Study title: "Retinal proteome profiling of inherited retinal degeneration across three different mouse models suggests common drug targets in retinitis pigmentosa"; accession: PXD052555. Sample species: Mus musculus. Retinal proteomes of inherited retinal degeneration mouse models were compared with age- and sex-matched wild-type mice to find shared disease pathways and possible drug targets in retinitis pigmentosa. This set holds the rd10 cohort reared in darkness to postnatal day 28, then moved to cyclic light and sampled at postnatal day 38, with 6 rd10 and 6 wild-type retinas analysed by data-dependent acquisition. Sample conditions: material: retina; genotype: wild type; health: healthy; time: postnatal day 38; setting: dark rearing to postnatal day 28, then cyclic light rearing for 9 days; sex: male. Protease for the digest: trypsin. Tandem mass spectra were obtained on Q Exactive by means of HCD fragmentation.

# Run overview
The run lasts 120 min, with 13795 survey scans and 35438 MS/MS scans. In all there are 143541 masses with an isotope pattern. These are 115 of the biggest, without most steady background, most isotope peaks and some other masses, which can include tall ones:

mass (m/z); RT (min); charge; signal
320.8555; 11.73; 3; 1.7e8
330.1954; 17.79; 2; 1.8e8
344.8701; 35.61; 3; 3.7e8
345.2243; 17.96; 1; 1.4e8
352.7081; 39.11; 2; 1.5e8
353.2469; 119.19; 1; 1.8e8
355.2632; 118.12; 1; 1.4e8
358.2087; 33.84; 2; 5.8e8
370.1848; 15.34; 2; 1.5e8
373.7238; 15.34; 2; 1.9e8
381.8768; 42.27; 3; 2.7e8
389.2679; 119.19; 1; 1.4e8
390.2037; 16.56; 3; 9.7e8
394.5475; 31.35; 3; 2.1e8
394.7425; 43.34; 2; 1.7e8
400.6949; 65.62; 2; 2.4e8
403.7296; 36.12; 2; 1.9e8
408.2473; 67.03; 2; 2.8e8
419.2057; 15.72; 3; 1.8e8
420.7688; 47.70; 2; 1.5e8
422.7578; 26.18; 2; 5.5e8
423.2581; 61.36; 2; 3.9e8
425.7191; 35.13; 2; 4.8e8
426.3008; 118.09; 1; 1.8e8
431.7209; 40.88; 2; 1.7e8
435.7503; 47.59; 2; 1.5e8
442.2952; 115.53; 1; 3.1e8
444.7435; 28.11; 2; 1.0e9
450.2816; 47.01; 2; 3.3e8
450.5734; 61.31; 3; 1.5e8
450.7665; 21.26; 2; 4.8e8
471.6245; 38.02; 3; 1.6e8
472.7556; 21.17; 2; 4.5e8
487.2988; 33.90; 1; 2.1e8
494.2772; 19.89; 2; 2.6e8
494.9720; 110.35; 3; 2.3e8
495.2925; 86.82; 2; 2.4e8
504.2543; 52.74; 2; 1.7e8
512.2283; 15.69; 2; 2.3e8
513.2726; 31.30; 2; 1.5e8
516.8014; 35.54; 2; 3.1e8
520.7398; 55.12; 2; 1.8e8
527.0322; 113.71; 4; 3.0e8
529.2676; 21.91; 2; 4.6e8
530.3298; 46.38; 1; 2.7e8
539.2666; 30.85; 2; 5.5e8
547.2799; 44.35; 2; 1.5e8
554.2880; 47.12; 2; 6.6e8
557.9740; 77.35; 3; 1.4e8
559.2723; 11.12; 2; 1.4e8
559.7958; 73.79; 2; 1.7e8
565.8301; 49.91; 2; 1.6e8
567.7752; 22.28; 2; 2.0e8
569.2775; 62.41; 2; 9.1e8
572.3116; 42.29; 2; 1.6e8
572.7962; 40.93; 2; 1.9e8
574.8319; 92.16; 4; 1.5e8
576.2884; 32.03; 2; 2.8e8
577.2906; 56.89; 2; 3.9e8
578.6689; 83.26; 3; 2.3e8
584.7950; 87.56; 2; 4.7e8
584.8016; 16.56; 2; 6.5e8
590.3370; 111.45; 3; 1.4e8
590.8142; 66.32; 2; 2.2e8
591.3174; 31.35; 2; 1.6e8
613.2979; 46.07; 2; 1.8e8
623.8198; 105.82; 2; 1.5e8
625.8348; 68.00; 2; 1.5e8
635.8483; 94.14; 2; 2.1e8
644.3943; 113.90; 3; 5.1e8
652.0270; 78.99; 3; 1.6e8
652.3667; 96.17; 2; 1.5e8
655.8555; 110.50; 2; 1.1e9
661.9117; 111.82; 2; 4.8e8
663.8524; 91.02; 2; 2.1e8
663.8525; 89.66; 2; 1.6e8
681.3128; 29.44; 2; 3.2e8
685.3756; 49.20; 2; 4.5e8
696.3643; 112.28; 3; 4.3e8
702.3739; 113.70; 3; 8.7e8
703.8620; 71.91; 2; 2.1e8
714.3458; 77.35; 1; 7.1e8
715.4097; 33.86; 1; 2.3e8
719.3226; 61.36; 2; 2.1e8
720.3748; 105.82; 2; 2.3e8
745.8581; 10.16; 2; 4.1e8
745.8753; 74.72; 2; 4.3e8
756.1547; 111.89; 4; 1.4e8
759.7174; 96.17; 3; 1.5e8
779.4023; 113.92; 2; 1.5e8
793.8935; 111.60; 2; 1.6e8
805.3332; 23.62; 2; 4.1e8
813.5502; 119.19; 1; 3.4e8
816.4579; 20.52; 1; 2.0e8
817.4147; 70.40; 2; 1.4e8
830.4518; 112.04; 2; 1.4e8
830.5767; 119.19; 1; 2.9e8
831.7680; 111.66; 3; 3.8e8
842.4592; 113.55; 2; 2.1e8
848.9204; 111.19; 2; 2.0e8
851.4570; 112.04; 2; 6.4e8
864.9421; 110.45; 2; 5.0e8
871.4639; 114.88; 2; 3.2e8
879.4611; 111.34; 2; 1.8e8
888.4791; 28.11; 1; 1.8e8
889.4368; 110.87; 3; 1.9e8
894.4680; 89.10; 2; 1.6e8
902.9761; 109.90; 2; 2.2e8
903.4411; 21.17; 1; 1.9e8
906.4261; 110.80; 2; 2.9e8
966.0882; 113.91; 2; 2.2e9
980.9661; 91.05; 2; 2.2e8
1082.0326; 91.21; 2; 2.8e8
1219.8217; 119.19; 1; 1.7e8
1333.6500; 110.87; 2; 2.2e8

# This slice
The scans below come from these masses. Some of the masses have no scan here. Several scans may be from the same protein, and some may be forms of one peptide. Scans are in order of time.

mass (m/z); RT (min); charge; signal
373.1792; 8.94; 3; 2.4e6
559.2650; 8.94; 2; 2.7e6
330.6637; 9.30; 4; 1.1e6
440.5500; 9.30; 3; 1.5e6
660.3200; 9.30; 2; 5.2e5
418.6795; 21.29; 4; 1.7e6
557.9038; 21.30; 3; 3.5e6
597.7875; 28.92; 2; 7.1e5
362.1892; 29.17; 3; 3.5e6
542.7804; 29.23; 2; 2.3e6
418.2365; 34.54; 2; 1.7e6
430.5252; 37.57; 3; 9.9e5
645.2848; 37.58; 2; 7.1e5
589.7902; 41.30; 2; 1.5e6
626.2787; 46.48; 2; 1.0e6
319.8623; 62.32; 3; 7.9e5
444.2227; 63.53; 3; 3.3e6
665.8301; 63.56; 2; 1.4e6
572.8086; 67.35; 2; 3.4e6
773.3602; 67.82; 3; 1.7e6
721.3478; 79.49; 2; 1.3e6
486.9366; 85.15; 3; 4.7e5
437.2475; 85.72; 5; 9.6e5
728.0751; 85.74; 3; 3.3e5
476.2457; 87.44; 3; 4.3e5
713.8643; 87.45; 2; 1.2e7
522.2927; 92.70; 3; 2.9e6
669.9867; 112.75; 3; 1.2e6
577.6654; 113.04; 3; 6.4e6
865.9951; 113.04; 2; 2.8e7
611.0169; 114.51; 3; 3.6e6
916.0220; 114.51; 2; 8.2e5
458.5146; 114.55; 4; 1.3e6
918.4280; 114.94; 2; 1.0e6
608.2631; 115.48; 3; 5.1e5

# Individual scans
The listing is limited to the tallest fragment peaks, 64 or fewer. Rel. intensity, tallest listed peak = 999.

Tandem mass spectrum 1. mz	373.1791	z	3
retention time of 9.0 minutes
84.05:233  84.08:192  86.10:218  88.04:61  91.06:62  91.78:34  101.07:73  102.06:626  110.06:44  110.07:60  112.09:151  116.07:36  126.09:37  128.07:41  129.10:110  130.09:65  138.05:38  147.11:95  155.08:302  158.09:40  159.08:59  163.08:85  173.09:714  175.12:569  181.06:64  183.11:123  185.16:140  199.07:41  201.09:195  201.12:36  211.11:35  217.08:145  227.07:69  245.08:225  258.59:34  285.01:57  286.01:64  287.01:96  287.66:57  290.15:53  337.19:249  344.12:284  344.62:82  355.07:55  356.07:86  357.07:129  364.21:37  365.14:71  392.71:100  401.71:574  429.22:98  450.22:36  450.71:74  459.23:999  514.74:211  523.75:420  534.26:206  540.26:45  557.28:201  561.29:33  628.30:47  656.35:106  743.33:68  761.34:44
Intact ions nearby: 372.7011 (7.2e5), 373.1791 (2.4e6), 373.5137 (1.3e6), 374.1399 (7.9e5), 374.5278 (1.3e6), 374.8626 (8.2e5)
Ranking:
  AEDEVQRDR (99%)
Identified fragments: 175.12: y1, 290.15: y2, 287.66: y4(2+), 337.19: y5(2+), 401.71: y6(2+), 459.23: y7(2+), 523.75: y8(2+), 201.09: b2, 158.09: y1-NH3, 429.22: y3-NH3, 557.28: y4-NH3, 656.35: y5-NH3, 392.71: y6-H2O(2+), 450.22: y7-H2O(2+), 450.71: y7-NH3(2+), 514.74: y8-H2O(2+), 173.09: a2, 217.08: int(ED-CO), 227.07: int(ED-H2O), 245.08: int(ED), 84.05: imm E-H2O, 88.04: imm D, 101.07: imm Q, 102.06: imm E, 112.09: imm R-NH3

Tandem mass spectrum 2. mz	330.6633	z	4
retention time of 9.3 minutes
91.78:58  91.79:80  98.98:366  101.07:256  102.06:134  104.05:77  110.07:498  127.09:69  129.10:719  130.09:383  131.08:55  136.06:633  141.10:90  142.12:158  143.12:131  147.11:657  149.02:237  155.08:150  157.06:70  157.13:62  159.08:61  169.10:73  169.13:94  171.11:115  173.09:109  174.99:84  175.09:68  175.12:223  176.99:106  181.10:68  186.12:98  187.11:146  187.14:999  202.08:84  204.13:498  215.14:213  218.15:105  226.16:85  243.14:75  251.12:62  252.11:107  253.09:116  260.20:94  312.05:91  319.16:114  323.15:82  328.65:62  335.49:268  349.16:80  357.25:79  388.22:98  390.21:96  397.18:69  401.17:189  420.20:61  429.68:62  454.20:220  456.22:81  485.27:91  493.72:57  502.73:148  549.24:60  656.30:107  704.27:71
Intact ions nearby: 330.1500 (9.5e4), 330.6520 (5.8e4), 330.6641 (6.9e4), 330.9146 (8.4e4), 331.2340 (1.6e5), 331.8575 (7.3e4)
Ranking:
  TLTPGGHAEHDGK (99%)
Identified fragments: 147.11: y1, 204.13: y2, 319.16: y3, 456.22: y4, 656.30: y6, 328.65: y6(2+), 397.18: y7(2+), 454.20: y9(2+), 502.73: y10(2+), 335.49: y10(3+), 215.14: b2, 129.10: y1-H2O, 130.09: y1-NH3, 186.12: y2-H2O, 187.11: y2-NH3, 493.72: y10-H2O(2+), 187.14: a2, 127.09: int(PG-CO), 155.08: int(PG), 252.11: int(GGH), 253.09: int(HD), 349.16: int(PGGH), 420.20: int(PGGHA), 549.24: int(PGGHAE), 102.06: imm E, 110.07: imm H

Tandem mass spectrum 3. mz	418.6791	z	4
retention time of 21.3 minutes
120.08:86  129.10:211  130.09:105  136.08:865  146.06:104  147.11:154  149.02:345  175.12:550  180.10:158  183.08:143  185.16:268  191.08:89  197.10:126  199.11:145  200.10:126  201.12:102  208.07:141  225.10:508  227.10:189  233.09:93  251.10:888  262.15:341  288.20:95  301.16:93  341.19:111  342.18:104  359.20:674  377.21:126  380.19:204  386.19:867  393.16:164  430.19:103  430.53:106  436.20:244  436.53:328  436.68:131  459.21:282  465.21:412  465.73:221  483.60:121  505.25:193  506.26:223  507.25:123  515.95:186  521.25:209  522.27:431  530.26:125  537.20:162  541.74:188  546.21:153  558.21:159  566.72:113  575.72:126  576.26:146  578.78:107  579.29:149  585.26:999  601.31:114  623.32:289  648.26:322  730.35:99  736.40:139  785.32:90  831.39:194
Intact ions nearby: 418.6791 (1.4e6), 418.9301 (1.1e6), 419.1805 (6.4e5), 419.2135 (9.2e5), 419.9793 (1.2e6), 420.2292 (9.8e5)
Ranking:
  DYSHSSSRDDYPSR (99%)
Identified fragments: 175.12: y1, 262.15: y2, 359.20: y3, 180.10: y3(2+), 522.27: y4, 541.74: y9(2+), 585.26: y10(2+), 436.20: y11(3+), 465.21: y12(3+), 575.72: b10(2+), 341.19: y3-H2O, 342.18: y3-NH3, 576.26: y10-H2O(2+), 566.72: b10-H2O(2+), 251.10: a2, 197.10: int(SH-CO), 225.10: int(SH), 136.08: imm Y, 436.53: y11(3+) iso1

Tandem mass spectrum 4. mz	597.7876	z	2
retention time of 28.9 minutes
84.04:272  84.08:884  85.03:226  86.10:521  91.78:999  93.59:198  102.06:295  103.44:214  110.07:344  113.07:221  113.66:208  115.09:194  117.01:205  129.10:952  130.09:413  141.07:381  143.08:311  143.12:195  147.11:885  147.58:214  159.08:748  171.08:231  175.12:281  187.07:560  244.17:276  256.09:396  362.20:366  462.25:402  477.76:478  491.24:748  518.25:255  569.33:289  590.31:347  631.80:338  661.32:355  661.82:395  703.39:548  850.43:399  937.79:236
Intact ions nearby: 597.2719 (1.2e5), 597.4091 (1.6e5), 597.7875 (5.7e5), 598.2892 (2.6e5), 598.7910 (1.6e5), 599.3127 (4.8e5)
Ranking:
  GESAM(ox)LVENTK (99%)
Identified fragments: 147.11: y1, 362.20: y3, 491.24: y4, 590.31: y5, 703.39: y6, 850.43: y7, 187.07: b2, 129.10: y1-H2O, 130.09: y1-NH3, 256.09: b3-H2O, 159.08: a2, 84.04: imm E-H2O, 84.08: imm K-NH3, 86.10: imm L/I, 102.06: imm E

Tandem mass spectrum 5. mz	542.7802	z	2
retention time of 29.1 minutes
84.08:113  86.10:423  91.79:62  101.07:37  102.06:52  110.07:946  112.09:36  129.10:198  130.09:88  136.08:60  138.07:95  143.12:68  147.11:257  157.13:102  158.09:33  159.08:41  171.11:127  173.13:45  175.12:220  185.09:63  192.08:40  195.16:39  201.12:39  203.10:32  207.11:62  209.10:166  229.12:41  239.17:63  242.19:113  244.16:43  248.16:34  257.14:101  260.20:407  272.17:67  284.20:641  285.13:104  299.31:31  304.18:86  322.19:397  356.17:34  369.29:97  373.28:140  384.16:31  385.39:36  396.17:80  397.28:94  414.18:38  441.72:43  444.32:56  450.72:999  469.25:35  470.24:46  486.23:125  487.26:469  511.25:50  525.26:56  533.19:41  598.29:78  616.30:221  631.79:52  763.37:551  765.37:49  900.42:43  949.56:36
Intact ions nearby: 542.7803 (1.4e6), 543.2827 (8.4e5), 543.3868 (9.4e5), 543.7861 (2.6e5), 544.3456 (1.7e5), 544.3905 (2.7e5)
Ranking:
  LAHFEPSQR (99%)
Identified fragments: 175.12: y1, 487.26: y4, 616.30: y5, 763.37: y6, 900.42: y7, 450.72: y7(2+), 486.23: y8(2+), 322.19: b3, 469.25: b4, 598.29: b5, 158.09: y1-NH3, 441.72: y7-H2O(2+), 304.18: b3-H2O, 157.13: a2, 185.09: int(PS), 209.10: int(AH), 257.14: int(HF-CO), 285.13: int(HF), 356.17: int(AHF), 396.17: int(HFE-H2O), 414.18: int(HFE), 86.10: imm L/I, 101.07: imm Q, 102.06: imm E, 110.07: imm H, 112.09: imm R-NH3

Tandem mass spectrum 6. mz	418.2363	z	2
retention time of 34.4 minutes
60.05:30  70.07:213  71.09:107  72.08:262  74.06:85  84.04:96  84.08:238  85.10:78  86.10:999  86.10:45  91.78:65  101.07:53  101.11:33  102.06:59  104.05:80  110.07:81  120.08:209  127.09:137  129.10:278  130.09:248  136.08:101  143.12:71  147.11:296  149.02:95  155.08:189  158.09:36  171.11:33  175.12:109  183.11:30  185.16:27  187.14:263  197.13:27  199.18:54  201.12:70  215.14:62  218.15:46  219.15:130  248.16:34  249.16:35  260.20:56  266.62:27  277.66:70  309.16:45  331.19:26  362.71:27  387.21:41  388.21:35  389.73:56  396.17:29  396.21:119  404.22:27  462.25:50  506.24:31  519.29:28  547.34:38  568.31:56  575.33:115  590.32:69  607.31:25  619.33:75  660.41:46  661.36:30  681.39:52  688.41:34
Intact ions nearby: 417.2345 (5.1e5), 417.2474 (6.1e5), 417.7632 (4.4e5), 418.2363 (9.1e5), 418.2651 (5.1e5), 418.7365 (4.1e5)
Ranking: no confident match

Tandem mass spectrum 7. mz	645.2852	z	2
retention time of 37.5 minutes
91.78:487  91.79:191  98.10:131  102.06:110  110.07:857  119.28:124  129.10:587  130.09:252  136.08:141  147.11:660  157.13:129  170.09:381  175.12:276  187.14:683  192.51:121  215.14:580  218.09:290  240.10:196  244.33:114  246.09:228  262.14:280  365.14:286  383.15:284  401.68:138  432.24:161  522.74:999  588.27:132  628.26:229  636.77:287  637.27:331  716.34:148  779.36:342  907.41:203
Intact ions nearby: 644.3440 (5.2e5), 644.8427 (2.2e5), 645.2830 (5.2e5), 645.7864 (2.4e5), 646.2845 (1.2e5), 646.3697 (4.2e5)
Ranking:
  NMHQMTDGLDK (99%)
Identified fragments: 147.11: y1, 262.14: y2, 432.24: y4, 779.36: y7, 907.41: y8, 522.74: y9(2+), 588.27: y10(2+), 246.09: b2, 383.15: b3, 129.10: y1-H2O, 130.09: y1-NH3, 365.14: b3-H2O, 218.09: a2, 636.77: precursor-NH3(2+), 110.07: imm H, 637.27: precursor-NH3(2+) iso1

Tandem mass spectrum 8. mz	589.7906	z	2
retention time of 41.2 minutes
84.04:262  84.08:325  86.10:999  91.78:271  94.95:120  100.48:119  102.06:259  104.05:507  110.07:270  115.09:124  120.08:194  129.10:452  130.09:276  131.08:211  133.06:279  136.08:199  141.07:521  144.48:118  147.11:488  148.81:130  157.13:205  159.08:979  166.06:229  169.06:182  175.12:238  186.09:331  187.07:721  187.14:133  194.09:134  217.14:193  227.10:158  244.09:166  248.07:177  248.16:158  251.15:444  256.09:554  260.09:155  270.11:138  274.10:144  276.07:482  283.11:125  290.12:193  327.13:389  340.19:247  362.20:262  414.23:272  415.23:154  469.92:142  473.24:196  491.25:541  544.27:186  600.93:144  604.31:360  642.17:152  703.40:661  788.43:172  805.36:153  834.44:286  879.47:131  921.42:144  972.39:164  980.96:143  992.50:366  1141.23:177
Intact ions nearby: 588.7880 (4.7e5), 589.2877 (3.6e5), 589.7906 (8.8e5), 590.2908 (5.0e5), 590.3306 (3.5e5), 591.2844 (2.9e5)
Relative to scan 4, this peptide measures about 15.99 Da lighter. Recurring here: that scan's b2, y1, y3, y4 and y6. Shifted by that mass: scan 4's y7 to 834.44.
Ranking:
  GESAMLVENTK (99%)
Identified fragments: 147.11: y1, 248.16: y2, 362.20: y3, 491.25: y4, 703.40: y6, 834.44: y7, 992.50: y9, 187.07: b2, 274.10: b3, 129.10: y1-H2O, 130.09: y1-NH3, 473.24: y4-H2O, 169.06: b2-H2O, 256.09: b3-H2O, 327.13: b4-H2O, 159.08: a2, 244.09: int(EN), 290.12: int(SAM), 84.04: imm E-H2O, 84.08: imm K-NH3, 86.10: imm L/I, 102.06: imm E, 104.05: imm M

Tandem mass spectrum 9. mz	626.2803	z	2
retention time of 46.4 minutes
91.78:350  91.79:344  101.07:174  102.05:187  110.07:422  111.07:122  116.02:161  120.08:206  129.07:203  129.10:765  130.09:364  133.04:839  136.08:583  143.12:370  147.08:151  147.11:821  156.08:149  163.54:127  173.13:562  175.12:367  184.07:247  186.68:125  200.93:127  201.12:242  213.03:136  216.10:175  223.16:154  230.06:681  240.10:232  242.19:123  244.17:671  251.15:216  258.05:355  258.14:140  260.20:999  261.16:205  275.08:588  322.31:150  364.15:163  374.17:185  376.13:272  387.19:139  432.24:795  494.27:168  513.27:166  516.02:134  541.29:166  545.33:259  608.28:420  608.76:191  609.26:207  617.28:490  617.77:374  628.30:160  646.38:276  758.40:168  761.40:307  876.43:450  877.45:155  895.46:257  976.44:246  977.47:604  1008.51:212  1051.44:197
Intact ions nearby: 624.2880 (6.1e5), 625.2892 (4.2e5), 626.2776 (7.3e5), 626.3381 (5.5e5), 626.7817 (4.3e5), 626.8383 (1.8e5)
Ranking:
  C(cam)NTDDTIGDLK (99%)
Identified fragments: 147.11: y1, 260.20: y2, 432.24: y4, 545.33: y5, 646.38: y6, 761.40: y7, 876.43: y8, 977.47: y9, 275.08: b2, 376.13: b3, 129.10: y1-H2O, 130.09: y1-NH3, 242.19: y2-H2O, 258.05: b2-NH3, 133.04: a1, 617.28: precursor-H2O(2+), 617.77: precursor-NH3(2+), 387.19: int(DTIG)
Likely also present: GISVHISNAEPK/2 at m/z 626.34, with 244.17: y2, 258.14: b3, 494.27: b5, 758.40: y7, 895.46: y8, 1008.51: b10

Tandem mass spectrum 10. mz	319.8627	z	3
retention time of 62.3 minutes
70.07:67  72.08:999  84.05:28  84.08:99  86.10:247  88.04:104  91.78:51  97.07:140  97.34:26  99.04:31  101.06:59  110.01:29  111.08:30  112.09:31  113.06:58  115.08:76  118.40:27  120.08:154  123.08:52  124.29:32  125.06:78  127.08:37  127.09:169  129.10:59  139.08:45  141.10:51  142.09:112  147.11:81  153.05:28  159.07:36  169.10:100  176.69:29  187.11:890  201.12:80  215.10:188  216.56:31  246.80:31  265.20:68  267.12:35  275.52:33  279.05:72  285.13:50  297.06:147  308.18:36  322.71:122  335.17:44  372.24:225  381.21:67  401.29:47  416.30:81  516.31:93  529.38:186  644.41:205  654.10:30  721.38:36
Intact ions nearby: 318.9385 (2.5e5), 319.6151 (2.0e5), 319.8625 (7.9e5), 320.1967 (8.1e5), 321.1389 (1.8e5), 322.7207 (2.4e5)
Ranking:
  DVVDLIRK (99%)
Identified fragments: 147.11: y1, 416.30: y3, 529.38: y4, 265.20: y4(2+), 644.41: y5, 322.71: y5(2+), 372.24: y6(2+), 215.10: b2, 129.10: y1-H2O, 88.04: a1, 187.11: a2, 72.08: imm V, 84.08: imm K-NH3, 86.10: imm L/I, 112.09: imm R-NH3

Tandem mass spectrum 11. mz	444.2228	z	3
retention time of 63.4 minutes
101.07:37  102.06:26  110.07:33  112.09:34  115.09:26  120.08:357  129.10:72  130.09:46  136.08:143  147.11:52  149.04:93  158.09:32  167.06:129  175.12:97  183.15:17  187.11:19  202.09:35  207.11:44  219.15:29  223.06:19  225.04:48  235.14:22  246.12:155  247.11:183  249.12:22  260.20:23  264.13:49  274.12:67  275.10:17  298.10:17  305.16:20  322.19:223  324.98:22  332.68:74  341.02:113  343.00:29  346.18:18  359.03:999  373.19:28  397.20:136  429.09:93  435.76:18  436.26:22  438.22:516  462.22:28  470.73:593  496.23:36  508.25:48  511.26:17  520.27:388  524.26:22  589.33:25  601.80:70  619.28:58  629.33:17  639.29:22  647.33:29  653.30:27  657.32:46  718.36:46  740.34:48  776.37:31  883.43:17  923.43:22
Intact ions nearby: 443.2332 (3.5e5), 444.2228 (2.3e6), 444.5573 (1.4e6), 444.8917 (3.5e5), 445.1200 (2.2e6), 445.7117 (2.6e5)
Ranking:
  QYVFERGEFR (99%)
Identified fragments: 175.12: y1, 322.19: y2, 508.25: y4, 332.68: y5(2+), 397.20: y6(2+), 470.73: y7(2+), 520.27: y8(2+), 601.80: y9(2+), 158.09: y1-NH3, 305.16: y2-NH3, 776.37: y6-NH3, 923.43: y7-NH3, 462.22: y7-NH3(2+), 511.26: y8-H2O(2+), 274.12: b2-H2O, 275.10: b2-NH3, 373.19: b3-H2O, 496.23: b8-H2O(2+), 101.07: a1, 264.13: a2, 438.22: precursor-H2O(3+), 102.06: imm E, 112.09: imm R-NH3, 120.08: imm F, 136.08: imm Y

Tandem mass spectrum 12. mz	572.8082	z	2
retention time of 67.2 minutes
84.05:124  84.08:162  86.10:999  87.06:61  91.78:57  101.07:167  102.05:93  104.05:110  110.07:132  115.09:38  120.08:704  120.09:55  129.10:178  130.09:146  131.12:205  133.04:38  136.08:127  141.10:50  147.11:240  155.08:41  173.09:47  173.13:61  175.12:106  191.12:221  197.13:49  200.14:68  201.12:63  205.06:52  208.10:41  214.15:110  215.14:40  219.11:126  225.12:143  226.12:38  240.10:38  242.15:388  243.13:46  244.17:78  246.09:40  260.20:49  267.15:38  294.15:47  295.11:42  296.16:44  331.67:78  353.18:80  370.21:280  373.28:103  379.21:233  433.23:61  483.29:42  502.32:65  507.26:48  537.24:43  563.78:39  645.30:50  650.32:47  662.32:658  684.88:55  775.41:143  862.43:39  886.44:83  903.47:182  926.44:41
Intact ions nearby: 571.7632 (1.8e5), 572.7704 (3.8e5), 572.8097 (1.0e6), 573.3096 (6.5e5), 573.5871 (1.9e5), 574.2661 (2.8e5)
Ranking:
  LQQLPADFGR (99%)
Identified fragments: 175.12: y1, 379.21: y3, 662.32: y6, 331.67: y6(2+), 775.41: y7, 903.47: y8, 242.15: b2, 370.21: b3, 483.29: b4, 645.30: y6-NH3, 886.44: y8-NH3, 507.26: y9-H2O(2+), 225.12: b2-NH3, 353.18: b3-NH3, 214.15: a2, 84.05: imm Q-NH3, 86.10: imm L/I, 101.07: imm Q, 120.08: imm F

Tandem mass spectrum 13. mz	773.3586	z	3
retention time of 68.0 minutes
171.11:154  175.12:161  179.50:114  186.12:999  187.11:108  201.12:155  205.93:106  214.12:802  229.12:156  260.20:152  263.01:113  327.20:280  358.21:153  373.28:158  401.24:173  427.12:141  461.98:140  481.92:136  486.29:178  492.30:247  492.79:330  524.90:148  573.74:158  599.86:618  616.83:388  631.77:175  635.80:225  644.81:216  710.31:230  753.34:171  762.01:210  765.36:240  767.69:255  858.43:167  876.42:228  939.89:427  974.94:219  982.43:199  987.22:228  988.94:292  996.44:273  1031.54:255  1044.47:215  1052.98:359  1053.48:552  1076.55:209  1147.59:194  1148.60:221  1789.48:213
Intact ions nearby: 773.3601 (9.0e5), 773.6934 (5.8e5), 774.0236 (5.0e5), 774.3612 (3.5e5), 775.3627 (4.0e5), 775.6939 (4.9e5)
Ranking:
  NVIIWGNHSSTQYPDVNHAK with a calcium ion in place of two protons (+37.947 Da); the site is not settled (40%)
Identified fragments: 939.89: y16(2+), 996.44: y17(2+), 1052.98: y18(2+), 214.12: b2, 327.20: b3, 982.43: b17(2+), 201.12: y2-NH3, 1044.47: y18-NH3(2+), 186.12: a2, 767.69: precursor-NH3(3+), 1053.48: y18(2+) iso1

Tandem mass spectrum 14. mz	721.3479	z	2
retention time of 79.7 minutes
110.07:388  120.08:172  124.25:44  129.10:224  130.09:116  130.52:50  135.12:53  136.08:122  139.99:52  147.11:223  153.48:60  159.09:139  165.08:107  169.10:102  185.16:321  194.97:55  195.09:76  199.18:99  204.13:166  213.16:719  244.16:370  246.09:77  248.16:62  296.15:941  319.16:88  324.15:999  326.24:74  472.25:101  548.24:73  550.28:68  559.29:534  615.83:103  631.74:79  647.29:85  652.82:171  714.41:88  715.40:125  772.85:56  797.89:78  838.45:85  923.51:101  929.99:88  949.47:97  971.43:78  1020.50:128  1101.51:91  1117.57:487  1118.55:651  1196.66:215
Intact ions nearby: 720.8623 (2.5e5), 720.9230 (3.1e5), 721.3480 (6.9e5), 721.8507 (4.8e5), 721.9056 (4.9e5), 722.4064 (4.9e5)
Ranking:
  HWPFQVVNDGDK (99%)
Identified fragments: 147.11: y1, 319.16: y3, 548.24: y5, 647.29: y6, 1118.55: y10, 652.82: y11(2+), 324.15: b2, 129.10: y1-H2O, 130.09: y1-NH3, 1101.51: y10-NH3, 296.15: a2, 472.25: int(PFQV), 110.07: imm H, 120.08: imm F, 159.09: imm W

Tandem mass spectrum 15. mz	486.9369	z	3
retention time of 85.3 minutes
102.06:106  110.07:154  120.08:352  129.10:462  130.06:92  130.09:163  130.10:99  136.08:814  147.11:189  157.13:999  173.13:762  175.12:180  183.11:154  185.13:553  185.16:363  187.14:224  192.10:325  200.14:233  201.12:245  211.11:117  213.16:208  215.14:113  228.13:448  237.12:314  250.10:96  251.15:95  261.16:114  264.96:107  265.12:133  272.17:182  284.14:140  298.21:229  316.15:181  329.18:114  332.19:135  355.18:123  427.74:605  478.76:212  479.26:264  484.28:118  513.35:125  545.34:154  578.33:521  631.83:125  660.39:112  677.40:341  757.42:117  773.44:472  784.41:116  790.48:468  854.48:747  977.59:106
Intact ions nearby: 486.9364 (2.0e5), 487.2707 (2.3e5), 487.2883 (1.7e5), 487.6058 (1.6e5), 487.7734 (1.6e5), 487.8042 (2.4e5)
Ranking:
  YTINIPEDLKPR (99%)
Identified fragments: 175.12: y1, 272.17: y2, 513.35: y4, 757.42: y6, 854.48: y7, 427.74: y7(2+), 484.28: y8(2+), 265.12: b2, 237.12: a2, 329.18: int(TIN), 102.06: imm E, 136.08: imm Y
Likely also present: AILVVFANK/2 at m/z 487.81, with 147.11: y1, 185.13: b2, 261.16: y2, 298.21: b3, 332.19: y3, 479.26: y4, 578.33: y5, 677.40: y6, 790.48: y7

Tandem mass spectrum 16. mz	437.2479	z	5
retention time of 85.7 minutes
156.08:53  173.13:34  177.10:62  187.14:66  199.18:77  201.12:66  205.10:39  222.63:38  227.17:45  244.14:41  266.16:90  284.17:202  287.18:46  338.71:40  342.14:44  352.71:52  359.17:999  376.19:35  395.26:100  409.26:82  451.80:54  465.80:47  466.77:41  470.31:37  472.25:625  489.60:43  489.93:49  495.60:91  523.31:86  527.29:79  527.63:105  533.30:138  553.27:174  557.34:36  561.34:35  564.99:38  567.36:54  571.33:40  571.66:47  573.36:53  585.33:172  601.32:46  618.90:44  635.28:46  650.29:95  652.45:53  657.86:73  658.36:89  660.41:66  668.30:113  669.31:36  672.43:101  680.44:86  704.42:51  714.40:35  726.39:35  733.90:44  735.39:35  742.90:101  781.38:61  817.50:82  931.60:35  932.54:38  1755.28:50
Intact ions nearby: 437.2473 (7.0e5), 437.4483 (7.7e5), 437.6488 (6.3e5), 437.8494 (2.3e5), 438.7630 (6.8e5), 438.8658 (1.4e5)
Ranking:
  RSDILLSLRPLHIDGPDHK (99%)
Identified fragments: 284.17: y2, 553.27: y5, 668.30: y6, 781.38: y7, 742.90: y13(2+), 495.60: y13(3+), 533.30: y14(3+), 244.14: b2, 359.17: b3, 472.25: b4, 585.33: b5, 266.16: y2-H2O, 650.29: y6-H2O, 733.90: y13-H2O(2+), 342.14: b3-NH3, 557.34: a5, 173.13: int(LS-CO), 199.18: int(IL-CO), 201.12: int(LS), 227.17: int(IL), 470.31: int(LSLR)

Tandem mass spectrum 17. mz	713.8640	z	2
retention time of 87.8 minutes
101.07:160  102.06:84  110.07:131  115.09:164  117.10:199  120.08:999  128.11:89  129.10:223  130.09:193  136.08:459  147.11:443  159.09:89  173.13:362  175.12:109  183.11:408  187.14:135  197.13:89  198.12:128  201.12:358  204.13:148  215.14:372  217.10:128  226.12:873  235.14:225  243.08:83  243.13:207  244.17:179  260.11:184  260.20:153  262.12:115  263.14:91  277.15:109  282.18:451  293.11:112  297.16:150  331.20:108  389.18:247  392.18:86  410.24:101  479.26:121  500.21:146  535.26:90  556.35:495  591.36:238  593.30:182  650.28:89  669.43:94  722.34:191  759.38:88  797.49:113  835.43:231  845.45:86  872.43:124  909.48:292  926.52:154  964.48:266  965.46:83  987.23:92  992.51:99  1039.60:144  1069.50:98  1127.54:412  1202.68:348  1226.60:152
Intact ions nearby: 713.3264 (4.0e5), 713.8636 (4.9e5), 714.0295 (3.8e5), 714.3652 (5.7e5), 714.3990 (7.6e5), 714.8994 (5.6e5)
Ranking:
  VTVYELENFQGK (99%)
Identified fragments: 147.11: y1, 204.13: y2, 479.26: y4, 593.30: y5, 722.34: y6, 835.43: y7, 964.48: y8, 1127.54: y9, 1226.60: y10, 201.12: b2, 129.10: y1-H2O, 130.09: y1-NH3, 183.11: b2-H2O, 282.18: b3-H2O, 173.13: a2, 215.14: int(EL-CO), 235.14: int(VY-CO), 243.13: int(EL), 262.12: int(NF), 263.14: int(VY), 293.11: int(YE), 392.18: int(VYE), 101.07: imm Q, 102.06: imm E, 120.08: imm F, 136.08: imm Y

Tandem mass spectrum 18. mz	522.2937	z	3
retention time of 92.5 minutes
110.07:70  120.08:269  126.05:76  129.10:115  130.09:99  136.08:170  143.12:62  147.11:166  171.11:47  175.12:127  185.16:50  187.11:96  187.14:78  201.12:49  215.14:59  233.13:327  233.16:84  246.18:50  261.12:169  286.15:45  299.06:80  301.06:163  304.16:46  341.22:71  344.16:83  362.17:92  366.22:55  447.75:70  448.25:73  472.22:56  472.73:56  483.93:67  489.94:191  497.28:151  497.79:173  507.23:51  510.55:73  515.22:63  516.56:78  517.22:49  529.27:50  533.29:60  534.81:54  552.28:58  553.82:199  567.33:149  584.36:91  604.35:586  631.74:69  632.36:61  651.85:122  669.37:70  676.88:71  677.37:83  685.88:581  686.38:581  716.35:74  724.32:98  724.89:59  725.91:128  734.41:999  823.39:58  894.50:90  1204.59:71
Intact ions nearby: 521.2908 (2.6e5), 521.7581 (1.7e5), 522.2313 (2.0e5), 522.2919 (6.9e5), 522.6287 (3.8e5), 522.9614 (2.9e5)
Ranking:
  PPYTIVYFPVRGR (99%)
Identified fragments: 175.12: y1, 584.36: y5, 366.22: y6(2+), 894.50: y7, 447.75: y7(2+), 497.28: y8(2+), 553.82: y9(2+), 604.35: y10(2+), 685.88: y11(2+), 734.41: y12(2+), 489.94: y12(3+), 567.33: y5-NH3, 676.88: y11-H2O(2+), 677.37: y11-NH3(2+), 187.14: int(TI-CO), 215.14: int(TI), 233.13: int(PY-CO), 261.12: int(PY), 344.16: int(PYT-H2O), 362.17: int(PYT), 120.08: imm F, 136.08: imm Y, 448.25: y7(2+) iso1, 497.79: y8(2+) iso1, 686.38: y11(2+) iso1

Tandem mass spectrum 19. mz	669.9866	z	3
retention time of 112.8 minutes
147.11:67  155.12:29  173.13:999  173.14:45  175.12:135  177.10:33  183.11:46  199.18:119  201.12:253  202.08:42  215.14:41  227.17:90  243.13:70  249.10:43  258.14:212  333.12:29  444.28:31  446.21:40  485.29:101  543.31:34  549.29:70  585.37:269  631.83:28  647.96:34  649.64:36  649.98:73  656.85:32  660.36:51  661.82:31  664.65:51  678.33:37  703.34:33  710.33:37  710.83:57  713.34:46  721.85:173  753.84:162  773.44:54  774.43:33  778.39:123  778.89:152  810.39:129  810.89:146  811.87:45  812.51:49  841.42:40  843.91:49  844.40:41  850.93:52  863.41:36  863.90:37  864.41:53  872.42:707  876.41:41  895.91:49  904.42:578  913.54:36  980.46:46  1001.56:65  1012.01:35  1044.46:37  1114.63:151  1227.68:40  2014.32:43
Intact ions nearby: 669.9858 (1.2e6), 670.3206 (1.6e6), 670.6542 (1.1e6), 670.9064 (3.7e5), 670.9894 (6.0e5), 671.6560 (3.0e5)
Ranking:
  TVGMLSNMISFYDM(ox)ARR (98%)
Identified fragments: 175.12: y1, 549.29: y4, 710.33: y11(2+), 753.84: y12(2+), 810.39: y13(2+), 904.42: y15(2+), 201.12: b2, 258.14: b3, 703.34: b7, 485.29: y4-CH4SO, 1044.46: y8-NH3, 678.33: y11-CH4SO(2+), 721.85: y12-CH4SO(2+), 778.39: y13-CH4SO(2+), 872.42: y15-CH4SO(2+), 895.91: y15-NH3(2+), 183.11: b2-H2O, 173.13: a2, 202.08: int(SN), 333.12: int(SNM), 446.21: int(MLSN), 710.83: y11(2+) iso1, 778.89: y13-CH4SO(2+) iso1, 810.89: y13(2+) iso1

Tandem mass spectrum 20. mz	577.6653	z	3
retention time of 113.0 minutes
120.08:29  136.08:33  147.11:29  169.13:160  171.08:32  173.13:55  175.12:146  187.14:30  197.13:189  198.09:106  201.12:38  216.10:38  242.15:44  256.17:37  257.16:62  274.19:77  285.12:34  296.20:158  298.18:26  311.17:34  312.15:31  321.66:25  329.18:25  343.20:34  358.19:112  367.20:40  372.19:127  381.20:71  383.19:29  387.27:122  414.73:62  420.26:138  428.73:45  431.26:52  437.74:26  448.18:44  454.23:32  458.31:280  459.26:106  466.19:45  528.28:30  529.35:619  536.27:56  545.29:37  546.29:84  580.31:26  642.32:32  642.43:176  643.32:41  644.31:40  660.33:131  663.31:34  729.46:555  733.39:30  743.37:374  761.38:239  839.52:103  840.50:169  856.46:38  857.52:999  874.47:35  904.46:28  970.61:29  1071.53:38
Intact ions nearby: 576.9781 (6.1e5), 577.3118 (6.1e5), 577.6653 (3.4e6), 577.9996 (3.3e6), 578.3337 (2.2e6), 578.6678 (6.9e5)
Ranking:
  PVVYSNTIQSLAAIVR (99%)
Identified fragments: 175.12: y1, 274.19: y2, 387.27: y3, 458.31: y4, 529.35: y5, 642.43: y6, 729.46: y7, 857.52: y8, 970.61: y9, 197.13: b2, 296.20: b3, 459.26: b4, 546.29: b5, 660.33: b6, 761.38: b7, 874.47: b8, 257.16: y2-NH3, 839.52: y8-H2O, 840.50: y8-NH3, 420.26: y8-H2O(2+), 528.28: b5-H2O, 642.32: b6-H2O, 743.37: b7-H2O, 856.46: b8-H2O, 169.13: a2, 431.26: a4, 733.39: a7, 173.13: int(SL-CO), 198.09: int(NT-H2O), 201.12: int(SL), 216.10: int(NT), 242.15: int(IQ), 256.17: int(LAA), 311.17: int(NTI-H2O), 329.18: int(NTI), 343.20: int(TIQ), 466.19: int(YSNT), 136.08: imm Y

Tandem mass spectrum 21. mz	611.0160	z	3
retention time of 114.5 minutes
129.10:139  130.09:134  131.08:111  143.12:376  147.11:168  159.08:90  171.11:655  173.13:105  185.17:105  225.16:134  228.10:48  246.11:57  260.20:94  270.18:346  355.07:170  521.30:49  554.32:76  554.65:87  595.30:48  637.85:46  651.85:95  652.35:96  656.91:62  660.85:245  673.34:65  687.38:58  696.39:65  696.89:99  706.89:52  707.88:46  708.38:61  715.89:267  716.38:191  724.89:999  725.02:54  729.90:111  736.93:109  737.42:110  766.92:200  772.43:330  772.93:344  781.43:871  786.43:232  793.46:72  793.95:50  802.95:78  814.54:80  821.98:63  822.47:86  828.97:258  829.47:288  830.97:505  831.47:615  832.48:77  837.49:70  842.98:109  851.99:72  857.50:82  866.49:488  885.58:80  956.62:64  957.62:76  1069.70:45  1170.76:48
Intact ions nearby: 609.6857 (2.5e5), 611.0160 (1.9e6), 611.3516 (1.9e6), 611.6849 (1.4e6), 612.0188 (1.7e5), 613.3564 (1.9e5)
Ranking:
  SASLC(cam)AATLAAVLWRIK (90%)
Identified fragments: 147.11: y1, 260.20: y2, 814.54: y6, 885.58: y7, 956.62: y8, 1069.70: y9, 1170.76: y10, 656.91: y12(2+), 736.93: y13(2+), 793.46: y14(2+), 159.08: b2, 246.11: b3, 786.43: b15(2+), 842.98: b16(2+), 129.10: y1-H2O, 130.09: y1-NH3, 228.10: b3-H2O, 131.08: a2, 957.62: y8 iso1

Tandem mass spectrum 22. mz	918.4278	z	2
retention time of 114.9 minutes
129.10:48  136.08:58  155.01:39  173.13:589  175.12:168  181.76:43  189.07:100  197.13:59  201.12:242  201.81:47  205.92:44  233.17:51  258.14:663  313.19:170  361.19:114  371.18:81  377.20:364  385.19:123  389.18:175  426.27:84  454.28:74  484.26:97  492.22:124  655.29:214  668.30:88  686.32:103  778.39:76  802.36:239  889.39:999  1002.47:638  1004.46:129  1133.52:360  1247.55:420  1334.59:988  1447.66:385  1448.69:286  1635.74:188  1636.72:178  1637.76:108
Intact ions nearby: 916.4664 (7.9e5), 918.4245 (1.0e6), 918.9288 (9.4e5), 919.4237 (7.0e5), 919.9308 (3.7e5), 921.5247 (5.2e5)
Relative to scan 19, this peptide measures about 172.10 Da lighter. The peaks in common include scan 19's b2, b3 and y1. Shifted by that mass: scan 19's y4 to 377.20 (y3 here).
Ranking:
  TVGMLSNMISFYDMAR (99%)
Identified fragments: 175.12: y1, 377.20: y3, 492.22: y4, 655.29: y5, 802.36: y6, 889.39: y7, 1002.47: y8, 1133.52: y9, 1247.55: y10, 1334.59: y11, 1447.66: y12, 1635.74: y14, 201.12: b2, 258.14: b3, 389.18: b4, 371.18: b4-H2O, 484.26: b5-H2O, 686.32: b7-NH3, 173.13: a2, 361.19: a4, 189.07: int(GM), 136.08: imm Y

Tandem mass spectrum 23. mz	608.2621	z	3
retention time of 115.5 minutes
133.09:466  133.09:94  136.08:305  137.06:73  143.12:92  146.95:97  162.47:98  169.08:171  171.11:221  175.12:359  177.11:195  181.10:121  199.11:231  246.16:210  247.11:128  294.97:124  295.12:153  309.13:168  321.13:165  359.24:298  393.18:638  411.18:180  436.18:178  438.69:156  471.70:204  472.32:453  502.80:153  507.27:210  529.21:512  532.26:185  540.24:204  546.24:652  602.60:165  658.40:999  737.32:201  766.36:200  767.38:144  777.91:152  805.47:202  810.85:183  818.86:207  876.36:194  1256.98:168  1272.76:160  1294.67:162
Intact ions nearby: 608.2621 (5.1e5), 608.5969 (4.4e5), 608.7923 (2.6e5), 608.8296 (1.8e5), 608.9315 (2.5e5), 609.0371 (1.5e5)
Ranking:
  ADYAQLLEDMQNAFR with a calcium ion in place of two protons (+37.947 Da) (unlocalised) (40%)
Identified fragments: 175.12: y1, 507.27: y4, 766.36: y6, 737.32: y12(2+), 818.86: y13(2+), 546.24: y13(3+), 876.36: y14(2+), 602.60: precursor-NH3(3+), 136.08: imm Y

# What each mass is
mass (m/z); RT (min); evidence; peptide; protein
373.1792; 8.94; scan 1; AEDEVQRDR; Hspa1a (or a close relative)
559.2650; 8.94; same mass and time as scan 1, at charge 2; AEDEVQRDR; Hspa1a (or a close relative)
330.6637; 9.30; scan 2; TLTPGGHAEHDGK; Crip2
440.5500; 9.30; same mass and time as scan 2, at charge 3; TLTPGGHAEHDGK; Crip2
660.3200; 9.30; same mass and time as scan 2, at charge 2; TLTPGGHAEHDGK; Crip2
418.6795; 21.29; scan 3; DYSHSSSRDDYPSR; Rbmxl1
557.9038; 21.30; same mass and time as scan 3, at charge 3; DYSHSSSRDDYPSR; Rbmxl1
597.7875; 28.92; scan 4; GESAM(ox)LVENTK; Rtn4
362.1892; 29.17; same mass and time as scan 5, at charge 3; LAHFEPSQR; Dhx9
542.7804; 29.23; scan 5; LAHFEPSQR; Dhx9
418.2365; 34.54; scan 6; no label; -
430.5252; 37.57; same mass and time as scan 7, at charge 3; NMHQMTDGLDK; Slc6a1
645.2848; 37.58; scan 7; NMHQMTDGLDK; Slc6a1
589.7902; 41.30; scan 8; GESAMLVENTK; Rtn4
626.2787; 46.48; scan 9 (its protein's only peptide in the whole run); C(cam)NTDDTIGDLK; Ubl5 (rests on one peptide)
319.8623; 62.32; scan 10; DVVDLIRK; Hk2
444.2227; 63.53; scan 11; QYVFERGEFR; Crybb3
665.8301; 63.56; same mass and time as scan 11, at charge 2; QYVFERGEFR; Crybb3
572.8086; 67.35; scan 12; LQQLPADFGR; Lrrc59
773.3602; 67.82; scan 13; NVIIWGNHSSTQYPDVNHAK and a calcium ion in place of two protons (+37.947 Da), position not fixed by the fragments (only a guess); Mdh1, if the peptide is right
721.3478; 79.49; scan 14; HWPFQVVNDGDK; Hspa1a (or a close relative)
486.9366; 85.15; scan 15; YTINIPEDLKPR; Aco1
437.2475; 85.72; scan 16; RSDILLSLRPLHIDGPDHK; Crybb3
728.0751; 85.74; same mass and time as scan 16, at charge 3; RSDILLSLRPLHIDGPDHK; Crybb3
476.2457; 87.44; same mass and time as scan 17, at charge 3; VTVYELENFQGK; Crybb3
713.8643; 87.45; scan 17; VTVYELENFQGK; Crybb3
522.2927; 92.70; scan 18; PPYTIVYFPVRGR; Gstp1
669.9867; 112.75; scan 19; TVGMLSNMISFYDM(ox)ARR; Atp6v1a
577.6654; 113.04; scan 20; PVVYSNTIQSLAAIVR; Gnao1
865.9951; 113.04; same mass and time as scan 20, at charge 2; PVVYSNTIQSLAAIVR; Gnao1
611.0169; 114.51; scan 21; SASLC(cam)AATLAAVLWRIK; Hk2
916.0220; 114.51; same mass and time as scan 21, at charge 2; SASLC(cam)AATLAAVLWRIK; Hk2
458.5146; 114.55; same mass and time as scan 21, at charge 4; SASLC(cam)AATLAAVLWRIK; Hk2
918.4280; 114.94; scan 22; TVGMLSNMISFYDMAR; Atp6v1a
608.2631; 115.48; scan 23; ADYAQLLEDMQNAFR with a calcium ion in place of two protons (+37.947 Da) (unlocalised) (only a guess); Atp6v1a, if the peptide is right

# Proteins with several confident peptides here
- Scans 1 and 14: 2 peptides of Heat shock 70 kDa protein 1A (Hspa1a, Q61696). These scans cover residues 89-100 and 527-535 of its 641 residues. Each could also come from a close relative.
- Scans 10 and 21: 2 peptides of Hexokinase-2 (Hk2, O08528). These scans cover residues 184-191 and 382-398 of its 917 residues.
- Scans 11, 16 and 17: 3 peptides of Beta-crystallin B3 (Crybb3, Q9JJU9). These scans cover residues 26-37, 97-115 and 170-179 of its 211 residues.
- Scans 19 and 22: 2 peptides of V-type proton ATPase catalytic subunit A (Atp6v1a, P50516). These scans cover residues 537-553 of its 617 residues. Scan 23 may belong here too.